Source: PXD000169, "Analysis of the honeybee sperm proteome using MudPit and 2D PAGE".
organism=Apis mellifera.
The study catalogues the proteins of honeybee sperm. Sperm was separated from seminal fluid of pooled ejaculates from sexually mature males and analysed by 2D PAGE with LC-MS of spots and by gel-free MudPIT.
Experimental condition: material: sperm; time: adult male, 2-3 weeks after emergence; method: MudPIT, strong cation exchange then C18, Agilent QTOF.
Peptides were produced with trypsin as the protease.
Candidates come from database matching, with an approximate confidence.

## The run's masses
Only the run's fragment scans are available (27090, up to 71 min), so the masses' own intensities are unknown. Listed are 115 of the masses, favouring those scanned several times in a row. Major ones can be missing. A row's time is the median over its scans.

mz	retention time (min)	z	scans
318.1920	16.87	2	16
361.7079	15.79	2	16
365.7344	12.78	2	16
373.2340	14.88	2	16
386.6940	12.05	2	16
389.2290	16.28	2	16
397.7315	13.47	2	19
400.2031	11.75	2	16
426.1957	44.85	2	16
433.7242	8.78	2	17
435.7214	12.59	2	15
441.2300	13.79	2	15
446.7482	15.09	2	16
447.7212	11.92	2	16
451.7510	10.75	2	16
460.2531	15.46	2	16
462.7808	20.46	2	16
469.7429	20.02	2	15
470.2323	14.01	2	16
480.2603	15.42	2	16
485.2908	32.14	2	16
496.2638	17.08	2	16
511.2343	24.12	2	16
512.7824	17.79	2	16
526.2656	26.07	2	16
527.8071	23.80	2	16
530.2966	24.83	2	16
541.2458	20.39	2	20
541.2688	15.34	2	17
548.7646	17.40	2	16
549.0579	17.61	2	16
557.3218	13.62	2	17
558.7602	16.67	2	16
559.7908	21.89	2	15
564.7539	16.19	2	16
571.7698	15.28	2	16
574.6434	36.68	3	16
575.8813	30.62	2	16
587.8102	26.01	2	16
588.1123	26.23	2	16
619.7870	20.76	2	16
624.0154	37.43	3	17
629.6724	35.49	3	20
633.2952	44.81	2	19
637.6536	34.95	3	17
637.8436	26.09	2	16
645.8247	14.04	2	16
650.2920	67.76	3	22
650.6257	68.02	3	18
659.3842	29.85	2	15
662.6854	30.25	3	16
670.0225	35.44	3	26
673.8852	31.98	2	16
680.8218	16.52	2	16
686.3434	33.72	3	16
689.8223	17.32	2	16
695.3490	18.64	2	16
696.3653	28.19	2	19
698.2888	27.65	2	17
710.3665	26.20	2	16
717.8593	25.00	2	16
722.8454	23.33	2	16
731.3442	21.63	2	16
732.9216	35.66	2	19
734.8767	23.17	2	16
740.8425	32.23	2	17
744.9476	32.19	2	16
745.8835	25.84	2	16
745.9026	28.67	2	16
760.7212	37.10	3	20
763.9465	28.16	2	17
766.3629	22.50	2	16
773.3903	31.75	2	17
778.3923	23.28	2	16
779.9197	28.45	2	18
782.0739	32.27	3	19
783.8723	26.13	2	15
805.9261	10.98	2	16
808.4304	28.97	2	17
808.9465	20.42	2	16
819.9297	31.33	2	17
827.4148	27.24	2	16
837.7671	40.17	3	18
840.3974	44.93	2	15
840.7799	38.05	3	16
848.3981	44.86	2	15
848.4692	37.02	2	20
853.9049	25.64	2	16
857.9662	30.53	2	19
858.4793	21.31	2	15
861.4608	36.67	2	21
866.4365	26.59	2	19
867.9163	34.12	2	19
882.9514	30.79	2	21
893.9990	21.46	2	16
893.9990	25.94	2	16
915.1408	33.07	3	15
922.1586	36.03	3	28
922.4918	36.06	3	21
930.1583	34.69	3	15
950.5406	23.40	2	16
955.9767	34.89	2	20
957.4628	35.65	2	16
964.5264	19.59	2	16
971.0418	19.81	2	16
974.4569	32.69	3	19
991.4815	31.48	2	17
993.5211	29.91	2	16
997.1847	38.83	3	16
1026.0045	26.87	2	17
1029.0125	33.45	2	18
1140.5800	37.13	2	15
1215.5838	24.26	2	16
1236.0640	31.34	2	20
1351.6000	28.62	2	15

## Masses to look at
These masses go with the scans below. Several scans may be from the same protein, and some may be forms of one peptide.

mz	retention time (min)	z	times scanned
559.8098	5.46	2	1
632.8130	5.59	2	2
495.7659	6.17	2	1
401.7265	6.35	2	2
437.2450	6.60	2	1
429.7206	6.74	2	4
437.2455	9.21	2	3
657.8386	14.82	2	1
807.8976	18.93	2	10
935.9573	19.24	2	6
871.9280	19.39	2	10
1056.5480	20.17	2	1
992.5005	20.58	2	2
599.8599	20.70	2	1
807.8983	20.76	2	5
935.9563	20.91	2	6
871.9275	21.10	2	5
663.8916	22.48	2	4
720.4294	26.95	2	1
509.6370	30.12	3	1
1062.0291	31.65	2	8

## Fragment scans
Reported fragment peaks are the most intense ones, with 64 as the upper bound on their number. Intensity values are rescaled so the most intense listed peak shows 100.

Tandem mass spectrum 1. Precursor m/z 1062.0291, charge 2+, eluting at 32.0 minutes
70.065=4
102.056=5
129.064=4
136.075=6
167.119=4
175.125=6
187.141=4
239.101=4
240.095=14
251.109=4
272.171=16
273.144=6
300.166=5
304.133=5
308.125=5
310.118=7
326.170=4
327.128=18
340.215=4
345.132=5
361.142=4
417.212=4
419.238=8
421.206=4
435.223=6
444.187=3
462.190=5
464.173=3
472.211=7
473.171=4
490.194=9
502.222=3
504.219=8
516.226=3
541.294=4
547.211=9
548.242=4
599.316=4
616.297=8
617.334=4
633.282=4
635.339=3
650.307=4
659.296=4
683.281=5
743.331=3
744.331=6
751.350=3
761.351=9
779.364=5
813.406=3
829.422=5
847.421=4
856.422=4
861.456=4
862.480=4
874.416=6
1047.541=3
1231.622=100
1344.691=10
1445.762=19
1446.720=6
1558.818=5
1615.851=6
Ranking:
1) EQSYGLTLPSWTNNIFPR (99%)
Protein: Venom acid phosphatase Acph-1 (Q5BLY5)
Marked peaks: {"70.065": "P immonium", "102.056": "a1", "136.075": "Y immonium", "175.125": "y1", "240.095": "b2-H2O", "272.171": "y2", "308.125": "int. SYG", "327.128": "b3-H2O", "345.132": "b3", "419.238": "y3", "421.206": "int. SYGL", "435.223": "int. YGLT", "472.211": "int. PSWT", "490.194": "b4-H2O", "516.226": "int. WTNN", "547.211": "b5-H2O", "616.297": "y10²⁺", "751.350": "a7", "761.351": "b7-H2O", "779.364": "b7", "861.456": "y7", "874.416": "b8-H2O", "1047.541": "y8", "1231.622": "y10", "1344.691": "y11", "1445.762": "y12", "1558.818": "y13", "1615.851": "y14"}

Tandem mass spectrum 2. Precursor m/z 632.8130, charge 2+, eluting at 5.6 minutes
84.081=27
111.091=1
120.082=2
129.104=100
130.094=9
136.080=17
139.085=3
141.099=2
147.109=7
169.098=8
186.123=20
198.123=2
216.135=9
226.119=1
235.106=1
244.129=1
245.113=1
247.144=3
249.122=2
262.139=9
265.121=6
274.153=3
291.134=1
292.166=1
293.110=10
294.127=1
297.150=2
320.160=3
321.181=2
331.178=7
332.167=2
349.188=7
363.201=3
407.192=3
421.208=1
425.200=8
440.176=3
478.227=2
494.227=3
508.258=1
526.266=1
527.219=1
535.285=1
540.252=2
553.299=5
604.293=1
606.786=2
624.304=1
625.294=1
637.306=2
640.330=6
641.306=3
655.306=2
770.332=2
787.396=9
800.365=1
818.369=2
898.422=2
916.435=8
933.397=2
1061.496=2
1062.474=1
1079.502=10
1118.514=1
Ranking:
1) GKYEFSKYDK (99%)
Protein: Venom acid phosphatase Acph-1 (Q5BLY5)
Marked peaks: {"84.081": "K-NH3 immonium", "120.082": "F immonium", "129.104": "y1-H2O", "147.109": "y1", "169.098": "b2-NH3", "186.123": "b2", "244.129": "y2-H2O", "245.113": "y2-NH3", "262.139": "y2", "331.178": "b3-H2O", "349.188": "b3", "363.201": "int. FSK", "407.192": "y3-H2O", "421.208": "int. KYE", "425.200": "y3", "440.176": "int. YEF", "478.227": "b4", "494.227": "int. SKYD", "526.266": "int. FSKY", "535.285": "y4-H2O", "540.252": "y8²⁺", "553.299": "y4", "604.293": "y9²⁺", "624.304": "parent-NH3²⁺", "625.294": "b5", "640.330": "y5", "787.396": "y6", "898.422": "y7-H2O", "916.435": "y7", "1061.496": "y8-H2O", "1062.474": "y8-NH3", "1079.502": "y8", "1118.514": "b9"}

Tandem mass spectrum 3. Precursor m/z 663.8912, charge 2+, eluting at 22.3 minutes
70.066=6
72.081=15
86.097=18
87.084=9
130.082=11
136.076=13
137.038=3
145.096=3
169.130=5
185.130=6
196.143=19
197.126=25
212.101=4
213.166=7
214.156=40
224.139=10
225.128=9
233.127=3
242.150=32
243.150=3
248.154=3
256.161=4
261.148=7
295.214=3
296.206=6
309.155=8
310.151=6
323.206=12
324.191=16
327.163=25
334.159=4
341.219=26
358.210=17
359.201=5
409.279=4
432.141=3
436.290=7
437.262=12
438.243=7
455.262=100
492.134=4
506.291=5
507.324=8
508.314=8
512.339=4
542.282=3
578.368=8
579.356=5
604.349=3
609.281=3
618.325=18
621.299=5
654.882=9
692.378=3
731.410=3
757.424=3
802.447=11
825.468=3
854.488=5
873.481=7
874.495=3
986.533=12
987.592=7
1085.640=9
Ranking:
1) QLVLAALYPPNK (99%)
Protein: Venom acid phosphatase Acph-1 (Q5BLY5)
Marked peaks: {"70.066": "P immonium", "72.081": "V immonium", "86.097": "L/I immonium", "136.076": "Y immonium", "185.130": "int. LA", "212.101": "int. PN", "214.156": "a2", "224.139": "b2-H2O", "242.150": "b2", "243.150": "y2-H2O", "309.155": "int. PPN", "323.206": "b3-H2O", "324.191": "b3-NH3", "341.219": "b3", "358.210": "y3", "436.290": "b4-H2O", "455.262": "y4", "507.324": "b5-H2O", "508.314": "b5-NH3", "578.368": "b6-H2O", "579.356": "b6-NH3", "618.325": "y5", "654.882": "parent-H2O²⁺", "731.410": "y6", "802.447": "y7", "873.481": "y8", "874.495": "y8 M+1", "1085.640": "y10"}

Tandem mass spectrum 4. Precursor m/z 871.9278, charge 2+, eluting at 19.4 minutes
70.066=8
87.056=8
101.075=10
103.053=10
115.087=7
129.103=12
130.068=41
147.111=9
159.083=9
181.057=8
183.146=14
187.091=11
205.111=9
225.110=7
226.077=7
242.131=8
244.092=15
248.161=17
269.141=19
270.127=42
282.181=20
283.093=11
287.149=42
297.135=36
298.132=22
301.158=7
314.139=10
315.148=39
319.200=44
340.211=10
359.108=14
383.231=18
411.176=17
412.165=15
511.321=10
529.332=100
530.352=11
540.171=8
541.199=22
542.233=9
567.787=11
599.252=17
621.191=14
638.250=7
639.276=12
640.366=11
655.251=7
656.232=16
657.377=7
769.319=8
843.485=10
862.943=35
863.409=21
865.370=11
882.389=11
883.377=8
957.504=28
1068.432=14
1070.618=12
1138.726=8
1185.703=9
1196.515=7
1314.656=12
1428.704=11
Ranking:
1) QWNEDLNWQPIATK (99%)
Protein: Venom acid phosphatase Acph-1 (Q5BLY5)
Marked peaks: {"70.066": "P immonium", "87.056": "N immonium", "129.103": "y1-H2O", "147.111": "y1", "244.092": "int. NE", "248.161": "y2", "282.181": "int. PIA", "287.149": "a2", "297.135": "b2-H2O", "315.148": "b2", "319.200": "y3", "383.231": "int. PIAT", "411.176": "b3-H2O", "412.165": "b3-NH3", "511.321": "y5-H2O", "529.332": "y5", "541.199": "b4-NH3", "640.366": "y6-NH3", "655.251": "b5-H2O", "656.232": "b5-NH3", "657.377": "y6", "769.319": "b6-NH3", "843.485": "y7", "862.943": "parent-H2O²⁺", "863.409": "parent-NH3²⁺", "882.389": "b7-H2O", "883.377": "b7-NH3", "957.504": "y8", "1068.432": "b8-H2O", "1070.618": "y9", "1196.515": "b9-H2O", "1314.656": "y11", "1428.704": "y12"}

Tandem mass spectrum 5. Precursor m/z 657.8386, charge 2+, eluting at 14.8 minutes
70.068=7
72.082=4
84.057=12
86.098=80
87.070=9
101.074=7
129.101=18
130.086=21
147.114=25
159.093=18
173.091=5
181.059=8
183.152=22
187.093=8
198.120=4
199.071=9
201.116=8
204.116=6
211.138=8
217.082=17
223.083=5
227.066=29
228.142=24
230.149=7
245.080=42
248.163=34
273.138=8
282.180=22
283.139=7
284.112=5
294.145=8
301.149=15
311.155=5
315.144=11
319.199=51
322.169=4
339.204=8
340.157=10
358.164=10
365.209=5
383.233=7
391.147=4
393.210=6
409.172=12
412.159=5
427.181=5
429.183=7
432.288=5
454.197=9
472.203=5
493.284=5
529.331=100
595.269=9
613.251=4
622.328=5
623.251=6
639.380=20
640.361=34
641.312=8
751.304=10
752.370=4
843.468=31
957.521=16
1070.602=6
Compared with scan 4, the neutral mass is about 428.18 Da lighter. Shared peaks include scan 4's y1, y2, y3, y5, y7, y8 and y9.
Ranking:
1) EDLNWQPIATK (99%)
Protein: Venom acid phosphatase Acph-1 (Q5BLY5)
Marked peaks: {"70.068": "P immonium", "86.098": "L/I immonium", "101.074": "Q immonium", "129.101": "y1-H2O", "130.086": "y1-NH3", "147.114": "y1", "159.093": "W immonium", "173.091": "int. AT", "217.082": "a2", "227.066": "b2-H2O", "230.149": "y2-H2O", "245.080": "b2", "248.163": "y2", "282.180": "int. PIA", "315.144": "int. WQ", "319.199": "y3", "339.204": "int. QPI", "340.157": "b3-H2O", "358.164": "b3", "383.233": "int. PIAT", "432.288": "y4", "454.197": "b4-H2O", "472.203": "b4", "529.331": "y5", "639.380": "y6-H2O", "640.361": "y6-NH3", "843.468": "y7", "957.521": "y8", "1070.602": "y9"}

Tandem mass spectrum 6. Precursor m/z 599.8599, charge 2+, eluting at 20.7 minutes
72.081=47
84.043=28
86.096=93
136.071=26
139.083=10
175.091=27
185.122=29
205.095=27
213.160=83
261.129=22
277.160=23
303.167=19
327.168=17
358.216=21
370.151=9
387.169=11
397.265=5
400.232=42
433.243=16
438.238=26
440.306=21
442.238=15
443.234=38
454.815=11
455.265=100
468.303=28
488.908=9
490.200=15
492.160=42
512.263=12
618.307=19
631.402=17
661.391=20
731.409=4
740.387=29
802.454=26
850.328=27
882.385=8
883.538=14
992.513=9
Relative to scan 3, this peptide measures about 128.06 Da lighter. The peaks in common include scan 3's y3, y4, y6 and y7. Shifted by that mass: scan 3's b3 to 213.160 (b2 here).
Ranking:
1) LVLAALYPPNK (99%)
Protein: Venom acid phosphatase Acph-1 (Q5BLY5)
Marked peaks: {"72.081": "V immonium", "86.096": "L/I immonium", "213.160": "b2", "358.216": "y3", "438.238": "y4-NH3", "455.265": "y4", "468.303": "b5", "618.307": "y5", "731.409": "y6", "802.454": "y7"}

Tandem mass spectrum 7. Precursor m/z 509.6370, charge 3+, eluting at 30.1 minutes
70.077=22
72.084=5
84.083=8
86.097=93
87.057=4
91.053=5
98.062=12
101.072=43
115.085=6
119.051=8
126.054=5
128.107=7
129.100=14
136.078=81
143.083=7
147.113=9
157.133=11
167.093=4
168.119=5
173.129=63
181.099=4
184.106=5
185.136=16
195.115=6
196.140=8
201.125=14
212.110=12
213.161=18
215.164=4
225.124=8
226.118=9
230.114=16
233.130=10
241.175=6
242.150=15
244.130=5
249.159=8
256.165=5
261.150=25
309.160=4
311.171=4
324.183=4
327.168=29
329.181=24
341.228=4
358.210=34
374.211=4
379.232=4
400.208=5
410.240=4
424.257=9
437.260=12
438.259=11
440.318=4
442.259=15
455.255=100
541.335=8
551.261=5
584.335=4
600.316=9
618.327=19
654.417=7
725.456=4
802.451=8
Compared with scan 3, this peptide measures about 200.12 Da heavier. Recurring here: scan 3's y3, y4, y5 and y7. Moved by the same mass: that scan's b3 to 541.335 (b5 here).
Ranking:
1) SLQLVLAALYPPNK (99%)
Protein: Venom acid phosphatase Acph-1 (Q5BLY5)
Marked peaks: {"84.083": "K-NH3 immonium", "86.097": "L/I immonium", "87.057": "N immonium", "101.072": "Q immonium", "115.085": "int. AA-CO", "129.100": "y1-H2O", "136.078": "Y immonium", "143.083": "int. AA", "147.113": "y1", "173.129": "a2", "195.115": "int. PP", "201.125": "b2", "213.161": "int. LV", "242.150": "int. LQ", "244.130": "y2-NH3", "256.165": "int. LAA", "261.150": "y2", "309.160": "int. PPN", "311.171": "b3-H2O", "329.181": "b3", "358.210": "y3", "374.211": "int. LYP", "424.257": "b4-H2O", "442.259": "b4", "455.255": "y4", "541.335": "b5", "618.327": "y5", "654.417": "b6", "725.456": "b7", "802.451": "y7"}

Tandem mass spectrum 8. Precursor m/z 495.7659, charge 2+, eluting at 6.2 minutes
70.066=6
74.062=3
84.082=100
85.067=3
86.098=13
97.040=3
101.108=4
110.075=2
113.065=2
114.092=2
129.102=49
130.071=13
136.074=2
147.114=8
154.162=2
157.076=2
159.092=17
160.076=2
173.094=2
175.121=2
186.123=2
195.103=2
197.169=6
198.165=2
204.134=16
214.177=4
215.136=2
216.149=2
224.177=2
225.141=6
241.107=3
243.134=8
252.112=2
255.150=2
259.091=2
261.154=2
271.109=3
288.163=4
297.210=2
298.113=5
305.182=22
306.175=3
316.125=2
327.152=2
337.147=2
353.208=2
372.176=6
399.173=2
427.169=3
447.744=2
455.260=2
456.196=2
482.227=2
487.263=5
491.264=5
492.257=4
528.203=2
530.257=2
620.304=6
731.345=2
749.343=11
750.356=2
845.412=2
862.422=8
Ranking:
1) KLEEWTGK (98%)
Protein: Venom acid phosphatase Acph-1 (Q5BLY5)
Marked peaks: {"74.062": "T immonium", "84.082": "K-NH3 immonium", "86.098": "L/I immonium", "101.108": "a1", "129.102": "y1-H2O", "147.114": "y1", "159.092": "W immonium", "186.123": "y2-H2O", "204.134": "y2", "224.177": "b2-H2O", "288.163": "y3-NH3", "305.182": "y3", "372.176": "int. LEE", "487.263": "parent-NH3²⁺", "491.264": "y4", "620.304": "y5", "731.345": "y6-H2O", "749.343": "y6", "750.356": "y6 M+1", "845.412": "y7-NH3", "862.422": "y7"}

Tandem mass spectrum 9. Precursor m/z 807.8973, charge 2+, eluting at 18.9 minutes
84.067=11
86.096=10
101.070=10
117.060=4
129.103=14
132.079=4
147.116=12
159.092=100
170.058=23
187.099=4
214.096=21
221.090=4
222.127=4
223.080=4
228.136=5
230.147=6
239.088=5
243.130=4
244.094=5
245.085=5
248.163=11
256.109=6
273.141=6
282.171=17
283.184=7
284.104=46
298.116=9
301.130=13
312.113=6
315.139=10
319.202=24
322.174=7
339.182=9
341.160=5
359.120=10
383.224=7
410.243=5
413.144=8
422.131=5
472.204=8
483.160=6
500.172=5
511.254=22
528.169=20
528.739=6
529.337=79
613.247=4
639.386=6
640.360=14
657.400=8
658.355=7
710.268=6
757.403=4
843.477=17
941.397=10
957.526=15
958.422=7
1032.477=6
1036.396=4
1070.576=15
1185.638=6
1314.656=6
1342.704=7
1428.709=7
Relative to scan 4, this peptide measures about 128.06 Da lighter. The peaks in common include that scan's y1, y2, y3, y5, y7, y8, y11 and y12.
Ranking:
1) WNEDLNWQPIATK (99%)
Protein: Venom acid phosphatase Acph-1 (Q5BLY5)
Marked peaks: {"86.096": "L/I immonium", "101.070": "Q immonium", "129.103": "y1-H2O", "147.116": "y1", "159.092": "W immonium", "228.136": "int. LN", "230.147": "y2-H2O", "244.094": "int. NE", "248.163": "y2", "273.141": "a2", "284.104": "b2-NH3", "301.130": "b2", "319.202": "y3", "359.120": "int. NED", "410.243": "int. QPIA", "413.144": "b3-NH3", "472.204": "int. NEDL", "528.169": "b4-NH3", "529.337": "y5", "639.386": "y6-H2O", "640.360": "y6-NH3", "657.400": "y6", "843.477": "y7", "941.397": "b7-NH3", "957.526": "y8", "958.422": "b7", "1070.576": "y9", "1185.638": "y10", "1314.656": "y11", "1428.709": "y12"}

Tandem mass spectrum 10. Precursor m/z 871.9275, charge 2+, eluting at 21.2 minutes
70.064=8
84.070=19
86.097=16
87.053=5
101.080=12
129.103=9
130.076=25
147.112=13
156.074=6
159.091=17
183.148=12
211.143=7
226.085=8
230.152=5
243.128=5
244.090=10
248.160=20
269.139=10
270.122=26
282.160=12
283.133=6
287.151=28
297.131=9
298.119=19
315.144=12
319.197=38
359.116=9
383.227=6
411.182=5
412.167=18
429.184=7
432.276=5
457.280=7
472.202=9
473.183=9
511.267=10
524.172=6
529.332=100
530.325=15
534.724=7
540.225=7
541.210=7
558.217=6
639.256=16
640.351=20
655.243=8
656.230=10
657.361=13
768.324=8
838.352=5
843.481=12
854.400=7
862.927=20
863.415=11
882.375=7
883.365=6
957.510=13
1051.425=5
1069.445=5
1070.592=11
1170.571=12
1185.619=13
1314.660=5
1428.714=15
The same precursor as scan 4, but 2 min later. Shared peaks include scan 4's b2, y1, y2, y3, y5, y8, y11 and y12.
Ranking:
1) QWNEDLNWQPIATK (99%)
Protein: Venom acid phosphatase Acph-1 (Q5BLY5)
Marked peaks: {"70.064": "P immonium", "86.097": "L/I immonium", "87.053": "N immonium", "129.103": "y1-H2O", "147.112": "y1", "159.091": "W immonium", "183.148": "int. PI-CO", "211.143": "int. PI", "226.085": "int. NE-H2O", "230.152": "y2-H2O", "244.090": "int. NE", "248.160": "y2", "287.151": "a2", "297.131": "b2-H2O", "298.119": "b2-NH3", "315.144": "b2", "319.197": "y3", "359.116": "int. NED", "383.227": "int. PIAT", "411.182": "b3-H2O", "429.184": "b3", "432.276": "y4", "472.202": "int. NEDL", "529.332": "y5", "540.225": "b4-H2O", "655.243": "b5-H2O", "656.230": "b5-NH3", "768.324": "b6-H2O", "862.927": "parent-H2O²⁺", "863.415": "parent-NH3²⁺", "882.375": "b7-H2O", "883.365": "b7-NH3", "957.510": "y8", "1069.445": "b8-NH3", "1070.592": "y9", "1185.619": "y10", "1314.660": "y11", "1428.714": "y12"}

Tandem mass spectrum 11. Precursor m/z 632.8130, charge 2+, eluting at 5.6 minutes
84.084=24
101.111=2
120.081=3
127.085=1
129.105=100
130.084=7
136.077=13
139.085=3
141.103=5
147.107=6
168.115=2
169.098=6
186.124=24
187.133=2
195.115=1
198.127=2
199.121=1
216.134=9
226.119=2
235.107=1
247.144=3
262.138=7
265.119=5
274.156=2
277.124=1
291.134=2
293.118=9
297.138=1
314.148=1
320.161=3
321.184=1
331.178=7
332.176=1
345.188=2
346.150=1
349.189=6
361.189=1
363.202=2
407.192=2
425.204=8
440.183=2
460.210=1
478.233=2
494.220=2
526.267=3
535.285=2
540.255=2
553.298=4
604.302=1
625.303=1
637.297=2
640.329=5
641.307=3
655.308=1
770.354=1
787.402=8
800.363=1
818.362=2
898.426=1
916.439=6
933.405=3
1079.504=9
Same precursor as scan 2 and at about the same time. Recurring here: that scan's y3, y4, y5, y6, y7, y8, y8²⁺ and y9²⁺.
Ranking:
1) GKYEFSKYDK (99%)
Protein: Venom acid phosphatase Acph-1 (Q5BLY5)
Marked peaks: {"84.084": "K-NH3 immonium", "120.081": "F immonium", "129.105": "y1-H2O", "130.084": "y1-NH3", "136.077": "Y immonium", "168.115": "b2-H2O", "169.098": "b2-NH3", "186.124": "b2", "262.138": "y2", "331.178": "b3-H2O", "332.176": "b3-H2O M+1", "345.188": "int. FSK-H2O", "349.189": "b3", "363.202": "int. FSK", "407.192": "y3-H2O", "425.204": "y3", "440.183": "int. YEF", "478.233": "b4", "494.220": "int. SKYD", "526.267": "int. FSKY", "535.285": "y4-H2O", "540.255": "y8²⁺", "553.298": "y4", "604.302": "y9²⁺", "625.303": "b5", "640.329": "y5", "787.402": "y6", "898.426": "y7-H2O", "916.439": "y7", "1079.504": "y8"}

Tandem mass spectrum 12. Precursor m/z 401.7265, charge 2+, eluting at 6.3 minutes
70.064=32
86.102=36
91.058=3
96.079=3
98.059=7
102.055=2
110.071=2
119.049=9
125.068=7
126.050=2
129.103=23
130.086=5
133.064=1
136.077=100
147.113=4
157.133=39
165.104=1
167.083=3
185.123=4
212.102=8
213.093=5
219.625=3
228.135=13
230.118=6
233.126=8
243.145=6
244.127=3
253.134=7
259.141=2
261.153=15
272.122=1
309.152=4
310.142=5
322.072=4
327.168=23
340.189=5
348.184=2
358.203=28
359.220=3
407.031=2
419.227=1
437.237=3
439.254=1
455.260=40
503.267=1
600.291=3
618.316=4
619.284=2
Compared with scan 3, this peptide measures about 524.33 Da lighter. Recurring here: scan 3's y3, y4 and y5.
Ranking:
1) ALYPPNK (99%)
Protein: Venom acid phosphatase Acph-1 (Q5BLY5)
Marked peaks: {"70.064": "P immonium", "129.103": "y1-H2O", "130.086": "y1-NH3", "136.077": "Y immonium", "147.113": "y1", "157.133": "a2", "185.123": "b2", "212.102": "int. PN", "219.625": "y4-NH3²⁺", "228.135": "y4²⁺", "243.145": "y2-H2O", "244.127": "y2-NH3", "261.153": "y2", "309.152": "int. PPN", "340.189": "y3-H2O", "348.184": "b3", "358.203": "y3", "455.260": "y4", "618.316": "y5"}

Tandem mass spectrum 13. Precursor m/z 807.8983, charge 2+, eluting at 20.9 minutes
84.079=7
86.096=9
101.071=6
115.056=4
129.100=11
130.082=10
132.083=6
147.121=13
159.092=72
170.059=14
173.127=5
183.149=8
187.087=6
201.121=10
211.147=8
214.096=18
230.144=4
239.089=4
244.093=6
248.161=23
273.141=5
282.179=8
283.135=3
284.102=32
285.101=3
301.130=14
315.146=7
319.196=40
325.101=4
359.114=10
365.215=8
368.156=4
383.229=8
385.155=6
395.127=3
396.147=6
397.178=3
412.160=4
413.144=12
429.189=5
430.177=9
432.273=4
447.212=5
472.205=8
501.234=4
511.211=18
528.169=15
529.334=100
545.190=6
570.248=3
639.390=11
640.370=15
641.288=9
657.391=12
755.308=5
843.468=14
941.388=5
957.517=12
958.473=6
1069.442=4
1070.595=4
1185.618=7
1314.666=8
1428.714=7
The same precursor as scan 9, but 2 min later. Recurring here: scan 9's y5, y6, y7, y8, y9, y10, y11 and y12.
Ranking:
1) WNEDLNWQPIATK (99%)
Protein: Venom acid phosphatase Acph-1 (Q5BLY5)
Marked peaks: {"84.079": "K-NH3 immonium", "86.096": "L/I immonium", "101.071": "Q immonium", "129.100": "y1-H2O", "159.092": "W immonium", "183.149": "int. PI-CO", "211.147": "int. PI", "230.144": "y2-H2O", "244.093": "int. NE", "248.161": "y2", "282.179": "int. PIA", "284.102": "b2-NH3", "285.101": "b2-NH3 M+1", "301.130": "b2", "315.146": "int. WQ", "319.196": "y3", "359.114": "int. NED", "383.229": "int. PIAT", "412.160": "b3-H2O", "413.144": "b3-NH3", "429.189": "int. NWQ", "430.177": "b3", "432.273": "y4", "472.205": "int. NEDL", "528.169": "b4-NH3", "529.334": "y5", "545.190": "b4", "639.390": "y6-H2O", "640.370": "y6-NH3", "657.391": "y6", "755.308": "b6-NH3", "843.468": "y7", "941.388": "b7-NH3", "957.517": "y8", "1069.442": "b8-NH3", "1070.595": "y9", "1185.618": "y10", "1314.666": "y11", "1428.714": "y12"}

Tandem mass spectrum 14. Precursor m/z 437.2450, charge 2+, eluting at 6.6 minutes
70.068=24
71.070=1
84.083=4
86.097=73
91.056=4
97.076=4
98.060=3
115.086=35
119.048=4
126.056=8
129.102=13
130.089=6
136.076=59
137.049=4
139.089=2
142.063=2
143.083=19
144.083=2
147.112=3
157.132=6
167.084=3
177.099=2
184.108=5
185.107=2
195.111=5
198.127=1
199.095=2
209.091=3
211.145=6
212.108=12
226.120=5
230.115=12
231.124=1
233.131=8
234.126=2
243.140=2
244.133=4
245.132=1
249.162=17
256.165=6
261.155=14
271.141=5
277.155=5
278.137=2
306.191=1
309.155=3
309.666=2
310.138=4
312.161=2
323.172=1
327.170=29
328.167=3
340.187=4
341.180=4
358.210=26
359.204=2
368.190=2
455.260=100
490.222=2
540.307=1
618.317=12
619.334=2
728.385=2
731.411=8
Relative to scan 12, this peptide measures about 71.04 Da heavier. The peaks in common include scan 12's y1, y2, y3, y4 and y5. Shifted by that mass: scan 12's b2 to 256.165 (b3 here).
Ranking:
1) AALYPPNK (99%)
Protein: Venom acid phosphatase Acph-1 (Q5BLY5)
Marked peaks: {"84.083": "K-NH3 immonium", "86.097": "L/I immonium", "115.086": "a2", "129.102": "y1-H2O", "130.089": "y1-NH3", "136.076": "Y immonium", "143.083": "b2", "144.083": "b2 M+1", "147.112": "y1", "195.111": "int. PP", "243.140": "y2-H2O", "244.133": "y2-NH3", "245.132": "y2-NH3 M+1", "249.162": "int. LY-CO", "256.165": "b3", "261.155": "y2", "277.155": "int. LY", "309.155": "int. PPN", "309.666": "y5²⁺", "341.180": "y3-NH3", "358.210": "y3", "455.260": "y4", "618.317": "y5", "731.411": "y6"}

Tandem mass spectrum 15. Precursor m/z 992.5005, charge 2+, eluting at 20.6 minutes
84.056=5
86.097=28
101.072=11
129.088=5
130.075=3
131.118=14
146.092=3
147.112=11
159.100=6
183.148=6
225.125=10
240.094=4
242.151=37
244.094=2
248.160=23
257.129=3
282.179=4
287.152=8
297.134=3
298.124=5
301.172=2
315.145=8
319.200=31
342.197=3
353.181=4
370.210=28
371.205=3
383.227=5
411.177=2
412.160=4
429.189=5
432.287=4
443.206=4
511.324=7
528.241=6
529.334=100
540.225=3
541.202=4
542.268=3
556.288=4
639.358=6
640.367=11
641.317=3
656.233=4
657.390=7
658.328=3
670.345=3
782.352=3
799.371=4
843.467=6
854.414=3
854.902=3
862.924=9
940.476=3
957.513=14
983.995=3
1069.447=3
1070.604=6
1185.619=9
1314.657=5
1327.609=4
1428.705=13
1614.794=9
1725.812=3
Against scan 4, the neutral mass is about 241.15 Da heavier. The peaks in common include that scan's y3, y5, y6, y7, y8, y9, y11 and y12. Shifted by that mass: that scan's b2 to 556.288 (b4 here).
Ranking:
1) LQQWNEDLNWQPIATK (99%)
Protein: Venom acid phosphatase Acph-1 (Q5BLY5)
Marked peaks: {"86.097": "L/I immonium", "101.072": "Q immonium", "147.112": "y1", "225.125": "b2-NH3", "242.151": "b2", "244.094": "int. NE", "248.160": "y2", "257.129": "int. QQ", "282.179": "int. PIA", "287.152": "int. QW-CO", "315.145": "int. QW", "319.200": "y3", "353.181": "b3-NH3", "370.210": "b3", "383.227": "int. PIAT", "429.189": "int. QWN", "432.287": "y4", "443.206": "int. QQW", "511.324": "y5-H2O", "529.334": "y5", "542.268": "int. LNWQ", "556.288": "b4", "640.367": "y6-NH3", "657.390": "y6", "670.345": "b5", "782.352": "b6-NH3", "799.371": "b6", "843.467": "y7", "862.924": "y14-H2O²⁺", "940.476": "y8-NH3", "957.513": "y8", "983.995": "parent-NH3²⁺", "1070.604": "y9", "1185.619": "y10", "1314.657": "y11", "1327.609": "b10", "1428.705": "y12", "1614.794": "y13", "1725.812": "y14-NH3"}

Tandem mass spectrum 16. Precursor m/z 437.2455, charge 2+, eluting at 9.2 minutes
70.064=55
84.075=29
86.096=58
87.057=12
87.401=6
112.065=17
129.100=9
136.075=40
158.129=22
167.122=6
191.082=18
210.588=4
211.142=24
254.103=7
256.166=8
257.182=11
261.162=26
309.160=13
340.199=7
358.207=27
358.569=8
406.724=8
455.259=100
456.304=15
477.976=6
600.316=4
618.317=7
Same precursor as scan 14, but 3 min later. The peaks in common include scan 14's b3, y2, y3, y4 and y5.
Ranking:
1) AALYPPNK (99%)
Protein: Venom acid phosphatase Acph-1 (Q5BLY5)
Marked peaks: {"70.064": "P immonium", "86.096": "L/I immonium", "87.057": "N immonium", "129.100": "y1-H2O", "136.075": "Y immonium", "256.166": "b3", "261.162": "y2", "309.160": "int. PPN", "340.199": "y3-H2O", "358.207": "y3", "455.259": "y4", "618.317": "y5"}

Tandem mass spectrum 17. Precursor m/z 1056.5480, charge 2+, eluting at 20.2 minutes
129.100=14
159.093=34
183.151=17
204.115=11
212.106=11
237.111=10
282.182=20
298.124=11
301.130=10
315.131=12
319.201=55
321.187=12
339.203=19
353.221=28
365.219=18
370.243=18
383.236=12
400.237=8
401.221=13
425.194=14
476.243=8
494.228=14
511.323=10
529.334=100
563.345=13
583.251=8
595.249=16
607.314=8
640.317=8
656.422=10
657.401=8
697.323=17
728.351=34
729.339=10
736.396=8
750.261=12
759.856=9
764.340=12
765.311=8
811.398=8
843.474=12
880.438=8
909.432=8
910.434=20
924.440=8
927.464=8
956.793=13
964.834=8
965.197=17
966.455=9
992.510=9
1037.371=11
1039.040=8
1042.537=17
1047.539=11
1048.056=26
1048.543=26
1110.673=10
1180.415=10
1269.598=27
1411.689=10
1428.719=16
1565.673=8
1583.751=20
Compared with scan 15, this peptide measures about 128.09 Da heavier. The peaks in common include that scan's y3, y5, y6, y7 and y12. Moved by the same mass: scan 15's b2 to 370.243 (b3 here), b6 to 927.464 (b7 here).
Ranking:
1) KLQQWNEDLNWQPIATK (99%)
Protein: Venom acid phosphatase Acph-1 (Q5BLY5)
Marked peaks: {"129.100": "y1-H2O", "159.093": "W immonium", "282.182": "int. PIA", "301.130": "int. WN", "319.201": "y3", "339.203": "int. QPI", "353.221": "b3-NH3", "370.243": "b3", "511.323": "y5-H2O", "529.334": "y5", "657.401": "y6", "728.351": "b11²⁺", "843.474": "y7", "909.432": "b7-H2O", "910.434": "b7-NH3", "924.440": "b15-NH3²⁺", "927.464": "b7", "992.510": "y16²⁺", "1042.537": "b8", "1047.539": "parent-H2O²⁺", "1048.056": "parent-NH3²⁺", "1048.543": "parent-NH3²⁺ M+1", "1269.598": "b10", "1411.689": "y12-NH3", "1428.719": "y12", "1583.751": "b12"}

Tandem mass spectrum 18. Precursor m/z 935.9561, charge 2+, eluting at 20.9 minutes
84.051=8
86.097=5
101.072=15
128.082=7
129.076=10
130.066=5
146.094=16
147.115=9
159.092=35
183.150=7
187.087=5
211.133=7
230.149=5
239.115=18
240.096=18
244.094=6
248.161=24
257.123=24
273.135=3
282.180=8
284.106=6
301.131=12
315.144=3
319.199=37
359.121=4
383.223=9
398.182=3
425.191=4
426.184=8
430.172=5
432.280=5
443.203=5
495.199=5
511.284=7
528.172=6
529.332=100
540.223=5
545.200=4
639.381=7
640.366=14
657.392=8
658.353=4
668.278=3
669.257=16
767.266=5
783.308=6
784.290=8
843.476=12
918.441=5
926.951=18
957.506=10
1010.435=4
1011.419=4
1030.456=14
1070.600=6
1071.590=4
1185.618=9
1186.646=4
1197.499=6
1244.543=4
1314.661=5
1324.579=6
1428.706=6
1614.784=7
Against scan 15, this peptide measures about 113.09 Da lighter. Recurring here: scan 15's y6, y7, y8, y9, y10, y11, y12 and y13. Moved by the same mass: that scan's b3 to 257.123 (b2 here), b4 to 443.203 (b3 here).
Ranking:
1) QQWNEDLNWQPIATK (99%)
Protein: Venom acid phosphatase Acph-1 (Q5BLY5)
Marked peaks: {"86.097": "L/I immonium", "101.072": "a1", "147.115": "y1", "159.092": "W immonium", "230.149": "y2-H2O", "239.115": "b2-H2O", "240.096": "b2-NH3", "244.094": "int. NE", "248.161": "y2", "257.123": "b2", "273.135": "int. WN-CO", "282.180": "int. PIA", "301.131": "int. WN", "315.144": "int. QW", "319.199": "y3", "359.121": "int. NED", "383.223": "int. PIAT", "425.191": "b3-H2O", "426.184": "b3-NH3", "430.172": "int. WNE", "432.280": "y4", "443.203": "b3", "529.332": "y5", "540.223": "b4-NH3", "545.200": "int. WNED", "639.381": "y6-H2O", "640.366": "y6-NH3", "657.392": "y6", "668.278": "b5-H2O", "669.257": "b5-NH3", "783.308": "b6-H2O", "784.290": "b6-NH3", "843.476": "y7", "926.951": "parent-H2O²⁺", "957.506": "y8", "1010.435": "b8-H2O", "1011.419": "b8-NH3", "1070.600": "y9", "1071.590": "y9 M+1", "1185.618": "y10", "1197.499": "b9-NH3", "1314.661": "y11", "1324.579": "b10-H2O", "1428.706": "y12", "1614.784": "y13"}

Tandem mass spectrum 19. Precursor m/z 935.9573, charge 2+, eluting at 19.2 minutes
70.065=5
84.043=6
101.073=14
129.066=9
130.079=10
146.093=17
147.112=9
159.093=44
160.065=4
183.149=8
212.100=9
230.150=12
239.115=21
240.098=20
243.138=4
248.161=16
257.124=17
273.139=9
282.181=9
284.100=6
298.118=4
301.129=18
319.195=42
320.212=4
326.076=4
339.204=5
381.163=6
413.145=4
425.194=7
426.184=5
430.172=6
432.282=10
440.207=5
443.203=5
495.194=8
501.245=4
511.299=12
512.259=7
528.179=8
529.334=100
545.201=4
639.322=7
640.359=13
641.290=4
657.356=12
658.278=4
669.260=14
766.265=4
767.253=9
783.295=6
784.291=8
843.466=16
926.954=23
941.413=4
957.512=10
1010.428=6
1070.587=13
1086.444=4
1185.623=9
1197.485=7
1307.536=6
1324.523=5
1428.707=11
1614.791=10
The same precursor as scan 18, but 2 min earlier. The peaks in common include that scan's y4, y5, y7, y8, y9, y10, y12 and y13.
Ranking:
1) QQWNEDLNWQPIATK (99%)
Protein: Venom acid phosphatase Acph-1 (Q5BLY5)
Marked peaks: {"70.065": "P immonium", "84.043": "E-H2O immonium", "101.073": "a1", "147.112": "y1", "159.093": "W immonium", "230.150": "y2-H2O", "239.115": "b2-H2O", "240.098": "b2-NH3", "248.161": "y2", "257.124": "b2", "273.139": "int. WN-CO", "282.181": "int. PIA", "301.129": "int. WN", "319.195": "y3", "339.204": "int. QPI", "425.194": "b3-H2O", "430.172": "int. WNE", "432.282": "y4", "443.203": "b3", "529.334": "y5", "545.201": "int. WNED", "640.359": "y6-NH3", "669.260": "b5-NH3", "783.295": "b6-H2O", "784.291": "b6-NH3", "843.466": "y7", "926.954": "parent-H2O²⁺", "957.512": "y8", "1010.428": "b8-H2O", "1070.587": "y9", "1185.623": "y10", "1197.485": "b9-NH3", "1428.707": "y12", "1614.791": "y13"}

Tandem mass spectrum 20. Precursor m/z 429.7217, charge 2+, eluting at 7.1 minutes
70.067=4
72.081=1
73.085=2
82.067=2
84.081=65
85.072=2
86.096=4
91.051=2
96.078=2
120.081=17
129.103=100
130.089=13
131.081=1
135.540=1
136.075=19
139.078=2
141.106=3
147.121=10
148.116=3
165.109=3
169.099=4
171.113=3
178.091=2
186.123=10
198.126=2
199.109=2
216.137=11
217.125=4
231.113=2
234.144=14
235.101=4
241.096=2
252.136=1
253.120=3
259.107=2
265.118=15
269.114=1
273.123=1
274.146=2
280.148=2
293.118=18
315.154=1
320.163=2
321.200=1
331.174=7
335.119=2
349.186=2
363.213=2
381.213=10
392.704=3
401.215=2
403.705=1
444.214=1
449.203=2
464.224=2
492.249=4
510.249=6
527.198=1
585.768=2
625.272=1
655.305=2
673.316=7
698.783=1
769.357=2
Relative to scan 2, this peptide measures about 406.18 Da lighter. Recurring here: that scan's b2 and b3. Shifted by that mass: that scan's y5 to 234.144 (y2 here), y6 to 381.213 (y3 here), y7 to 510.249 (y4 here), y8 to 673.316 (y5 here).
Ranking:
1) GKYEFSK (95%)
Protein: Venom acid phosphatase Acph-1 (Q5BLY5)
Marked peaks: {"84.081": "K-NH3 immonium", "120.081": "F immonium", "129.103": "y1-H2O", "130.089": "y1-NH3", "136.075": "Y immonium", "169.099": "b2-NH3", "186.123": "b2", "216.137": "y2-H2O", "234.144": "y2", "331.174": "b3-H2O", "349.186": "b3", "381.213": "y3", "401.215": "y6²⁺", "492.249": "y4-H2O", "510.249": "y4", "655.305": "y5-H2O", "673.316": "y5"}

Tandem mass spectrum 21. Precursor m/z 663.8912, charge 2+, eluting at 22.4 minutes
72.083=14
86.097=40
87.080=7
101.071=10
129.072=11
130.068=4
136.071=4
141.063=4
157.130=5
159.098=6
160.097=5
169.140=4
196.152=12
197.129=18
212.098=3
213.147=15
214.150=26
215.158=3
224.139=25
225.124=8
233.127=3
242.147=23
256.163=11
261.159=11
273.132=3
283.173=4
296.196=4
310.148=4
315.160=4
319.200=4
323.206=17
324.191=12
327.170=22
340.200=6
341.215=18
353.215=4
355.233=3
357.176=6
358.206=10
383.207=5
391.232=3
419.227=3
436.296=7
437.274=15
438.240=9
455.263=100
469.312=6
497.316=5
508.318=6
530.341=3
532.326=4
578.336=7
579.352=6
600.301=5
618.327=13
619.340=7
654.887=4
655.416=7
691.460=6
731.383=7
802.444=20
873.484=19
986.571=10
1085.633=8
Same precursor as scan 3 and at about the same time. The peaks in common include scan 3's b2, b3, y3, y4, y5, y7, y8 and y10.
Ranking:
1) QLVLAALYPPNK (99%)
Protein: Venom acid phosphatase Acph-1 (Q5BLY5)
Marked peaks: {"72.083": "V immonium", "86.097": "L/I immonium", "101.071": "a1", "212.098": "int. PN", "214.150": "a2", "215.158": "a2 M+1", "224.139": "b2-H2O", "225.124": "b2-NH3", "242.147": "b2", "256.163": "int. LAA", "261.159": "y2", "323.206": "b3-H2O", "324.191": "b3-NH3", "340.200": "y3-H2O", "341.215": "b3", "355.233": "int. VLAA", "358.206": "y3", "419.227": "int. AALY", "436.296": "b4-H2O", "437.274": "b4-NH3", "438.240": "y4-NH3", "455.263": "y4", "508.318": "b5-NH3", "579.352": "b6-NH3", "618.327": "y5", "619.340": "y5 M+1", "654.887": "parent-H2O²⁺", "691.460": "b7-H2O", "731.383": "y6", "802.444": "y7", "873.484": "y8", "986.571": "y9", "1085.633": "y10"}

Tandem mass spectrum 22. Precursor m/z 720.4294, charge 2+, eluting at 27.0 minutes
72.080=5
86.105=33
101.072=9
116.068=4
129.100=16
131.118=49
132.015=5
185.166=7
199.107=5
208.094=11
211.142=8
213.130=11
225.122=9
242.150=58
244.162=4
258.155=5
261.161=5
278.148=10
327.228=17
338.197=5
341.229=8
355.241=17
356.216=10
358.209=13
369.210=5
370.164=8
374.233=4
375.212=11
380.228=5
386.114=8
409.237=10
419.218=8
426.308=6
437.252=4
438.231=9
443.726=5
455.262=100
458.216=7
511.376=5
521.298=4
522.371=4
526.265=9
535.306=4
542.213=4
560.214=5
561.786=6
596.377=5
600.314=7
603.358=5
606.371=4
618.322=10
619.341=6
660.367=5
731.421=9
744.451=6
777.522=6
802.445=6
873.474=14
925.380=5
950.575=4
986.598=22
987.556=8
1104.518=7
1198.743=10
Compared with scan 7, this peptide measures about 87.04 Da lighter. The peaks in common include that scan's y3, y4, y5 and y7.
Ranking:
1) LQLVLAALYPPNK (99%)
Protein: Venom acid phosphatase Acph-1 (Q5BLY5)
Marked peaks: {"72.080": "V immonium", "101.072": "Q immonium", "129.100": "y1-H2O", "225.122": "b2-NH3", "242.150": "b2", "261.161": "y2", "327.228": "a3", "338.197": "b3-NH3", "355.241": "b3", "358.209": "y3", "437.252": "y8²⁺", "438.231": "y4-NH3", "455.262": "y4", "618.322": "y5", "731.421": "y6", "802.445": "y7", "873.474": "y8", "986.598": "y9", "1198.743": "y11"}

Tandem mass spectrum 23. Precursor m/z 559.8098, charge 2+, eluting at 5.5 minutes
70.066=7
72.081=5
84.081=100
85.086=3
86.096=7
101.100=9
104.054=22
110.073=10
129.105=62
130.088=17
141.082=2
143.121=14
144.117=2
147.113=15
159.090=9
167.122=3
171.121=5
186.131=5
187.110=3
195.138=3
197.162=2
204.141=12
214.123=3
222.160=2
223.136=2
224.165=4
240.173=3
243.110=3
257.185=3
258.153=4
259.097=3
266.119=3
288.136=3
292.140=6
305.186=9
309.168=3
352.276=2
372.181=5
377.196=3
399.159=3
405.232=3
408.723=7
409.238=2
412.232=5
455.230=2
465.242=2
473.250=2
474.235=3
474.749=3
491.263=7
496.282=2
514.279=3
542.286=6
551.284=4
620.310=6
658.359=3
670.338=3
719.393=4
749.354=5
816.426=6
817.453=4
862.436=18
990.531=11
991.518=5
Relative to scan 8, the neutral mass is about 128.09 Da heavier. Shared peaks include scan 8's y1, y3, y4, y5, y6 and y7.
Ranking:
1) KKLEEWTGK (99%)
Protein: Venom acid phosphatase Acph-1 (Q5BLY5)
Marked peaks: {"84.081": "K-NH3 immonium", "85.086": "K-NH3 immonium M+1", "86.096": "L/I immonium", "129.105": "y1-H2O", "130.088": "y1-NH3", "147.113": "y1", "159.090": "W immonium", "187.110": "y2-NH3", "204.141": "y2", "240.173": "b2-NH3", "305.186": "y3", "352.276": "b3-H2O", "372.181": "int. LEE", "473.250": "y4-H2O", "474.235": "y4-NH3", "491.263": "y4", "620.310": "y5", "749.354": "y6", "862.436": "y7", "990.531": "y8", "991.518": "y8 M+1"}

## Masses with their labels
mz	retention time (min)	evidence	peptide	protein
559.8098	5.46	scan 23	KKLEEWTGK	Venom acid phosphatase Acph-1 (Q5BLY5)
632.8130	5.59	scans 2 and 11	GKYEFSKYDK	Venom acid phosphatase Acph-1 (Q5BLY5)
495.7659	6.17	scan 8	KLEEWTGK	Venom acid phosphatase Acph-1 (Q5BLY5)
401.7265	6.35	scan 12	ALYPPNK	Venom acid phosphatase Acph-1 (Q5BLY5)
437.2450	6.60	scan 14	AALYPPNK	Venom acid phosphatase Acph-1 (Q5BLY5)
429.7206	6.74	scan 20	GKYEFSK	Venom acid phosphatase Acph-1 (Q5BLY5)
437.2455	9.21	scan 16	AALYPPNK	Venom acid phosphatase Acph-1 (Q5BLY5)
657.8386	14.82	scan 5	EDLNWQPIATK	Venom acid phosphatase Acph-1 (Q5BLY5)
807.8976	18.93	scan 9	WNEDLNWQPIATK	Venom acid phosphatase Acph-1 (Q5BLY5)
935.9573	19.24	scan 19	QQWNEDLNWQPIATK	Venom acid phosphatase Acph-1 (Q5BLY5)
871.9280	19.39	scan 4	QWNEDLNWQPIATK	Venom acid phosphatase Acph-1 (Q5BLY5)
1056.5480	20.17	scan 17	KLQQWNEDLNWQPIATK	Venom acid phosphatase Acph-1 (Q5BLY5)
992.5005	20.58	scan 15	LQQWNEDLNWQPIATK	Venom acid phosphatase Acph-1 (Q5BLY5)
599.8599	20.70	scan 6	LVLAALYPPNK	Venom acid phosphatase Acph-1 (Q5BLY5)
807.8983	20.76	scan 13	WNEDLNWQPIATK	Venom acid phosphatase Acph-1 (Q5BLY5)
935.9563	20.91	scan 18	QQWNEDLNWQPIATK	Venom acid phosphatase Acph-1 (Q5BLY5)
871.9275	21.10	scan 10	QWNEDLNWQPIATK	Venom acid phosphatase Acph-1 (Q5BLY5)
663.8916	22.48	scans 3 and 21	QLVLAALYPPNK	Venom acid phosphatase Acph-1 (Q5BLY5)
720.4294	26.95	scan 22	LQLVLAALYPPNK	Venom acid phosphatase Acph-1 (Q5BLY5)
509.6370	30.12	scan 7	SLQLVLAALYPPNK	Venom acid phosphatase Acph-1 (Q5BLY5)
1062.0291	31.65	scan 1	EQSYGLTLPSWTNNIFPR	Venom acid phosphatase Acph-1 (Q5BLY5)

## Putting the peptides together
- Scans 1, 2, 3, 4, 5, 6, 7, 8, 9, 10, 11, 12, 13, 14, 15, 16, 17, 18, 19, 20, 21, 22 and 23: 17 peptides of Venom acid phosphatase Acph-1 (Q5BLY5). These scans cover residues 101-130, 161-170, 173-181 and 199-216 of its 388 residues.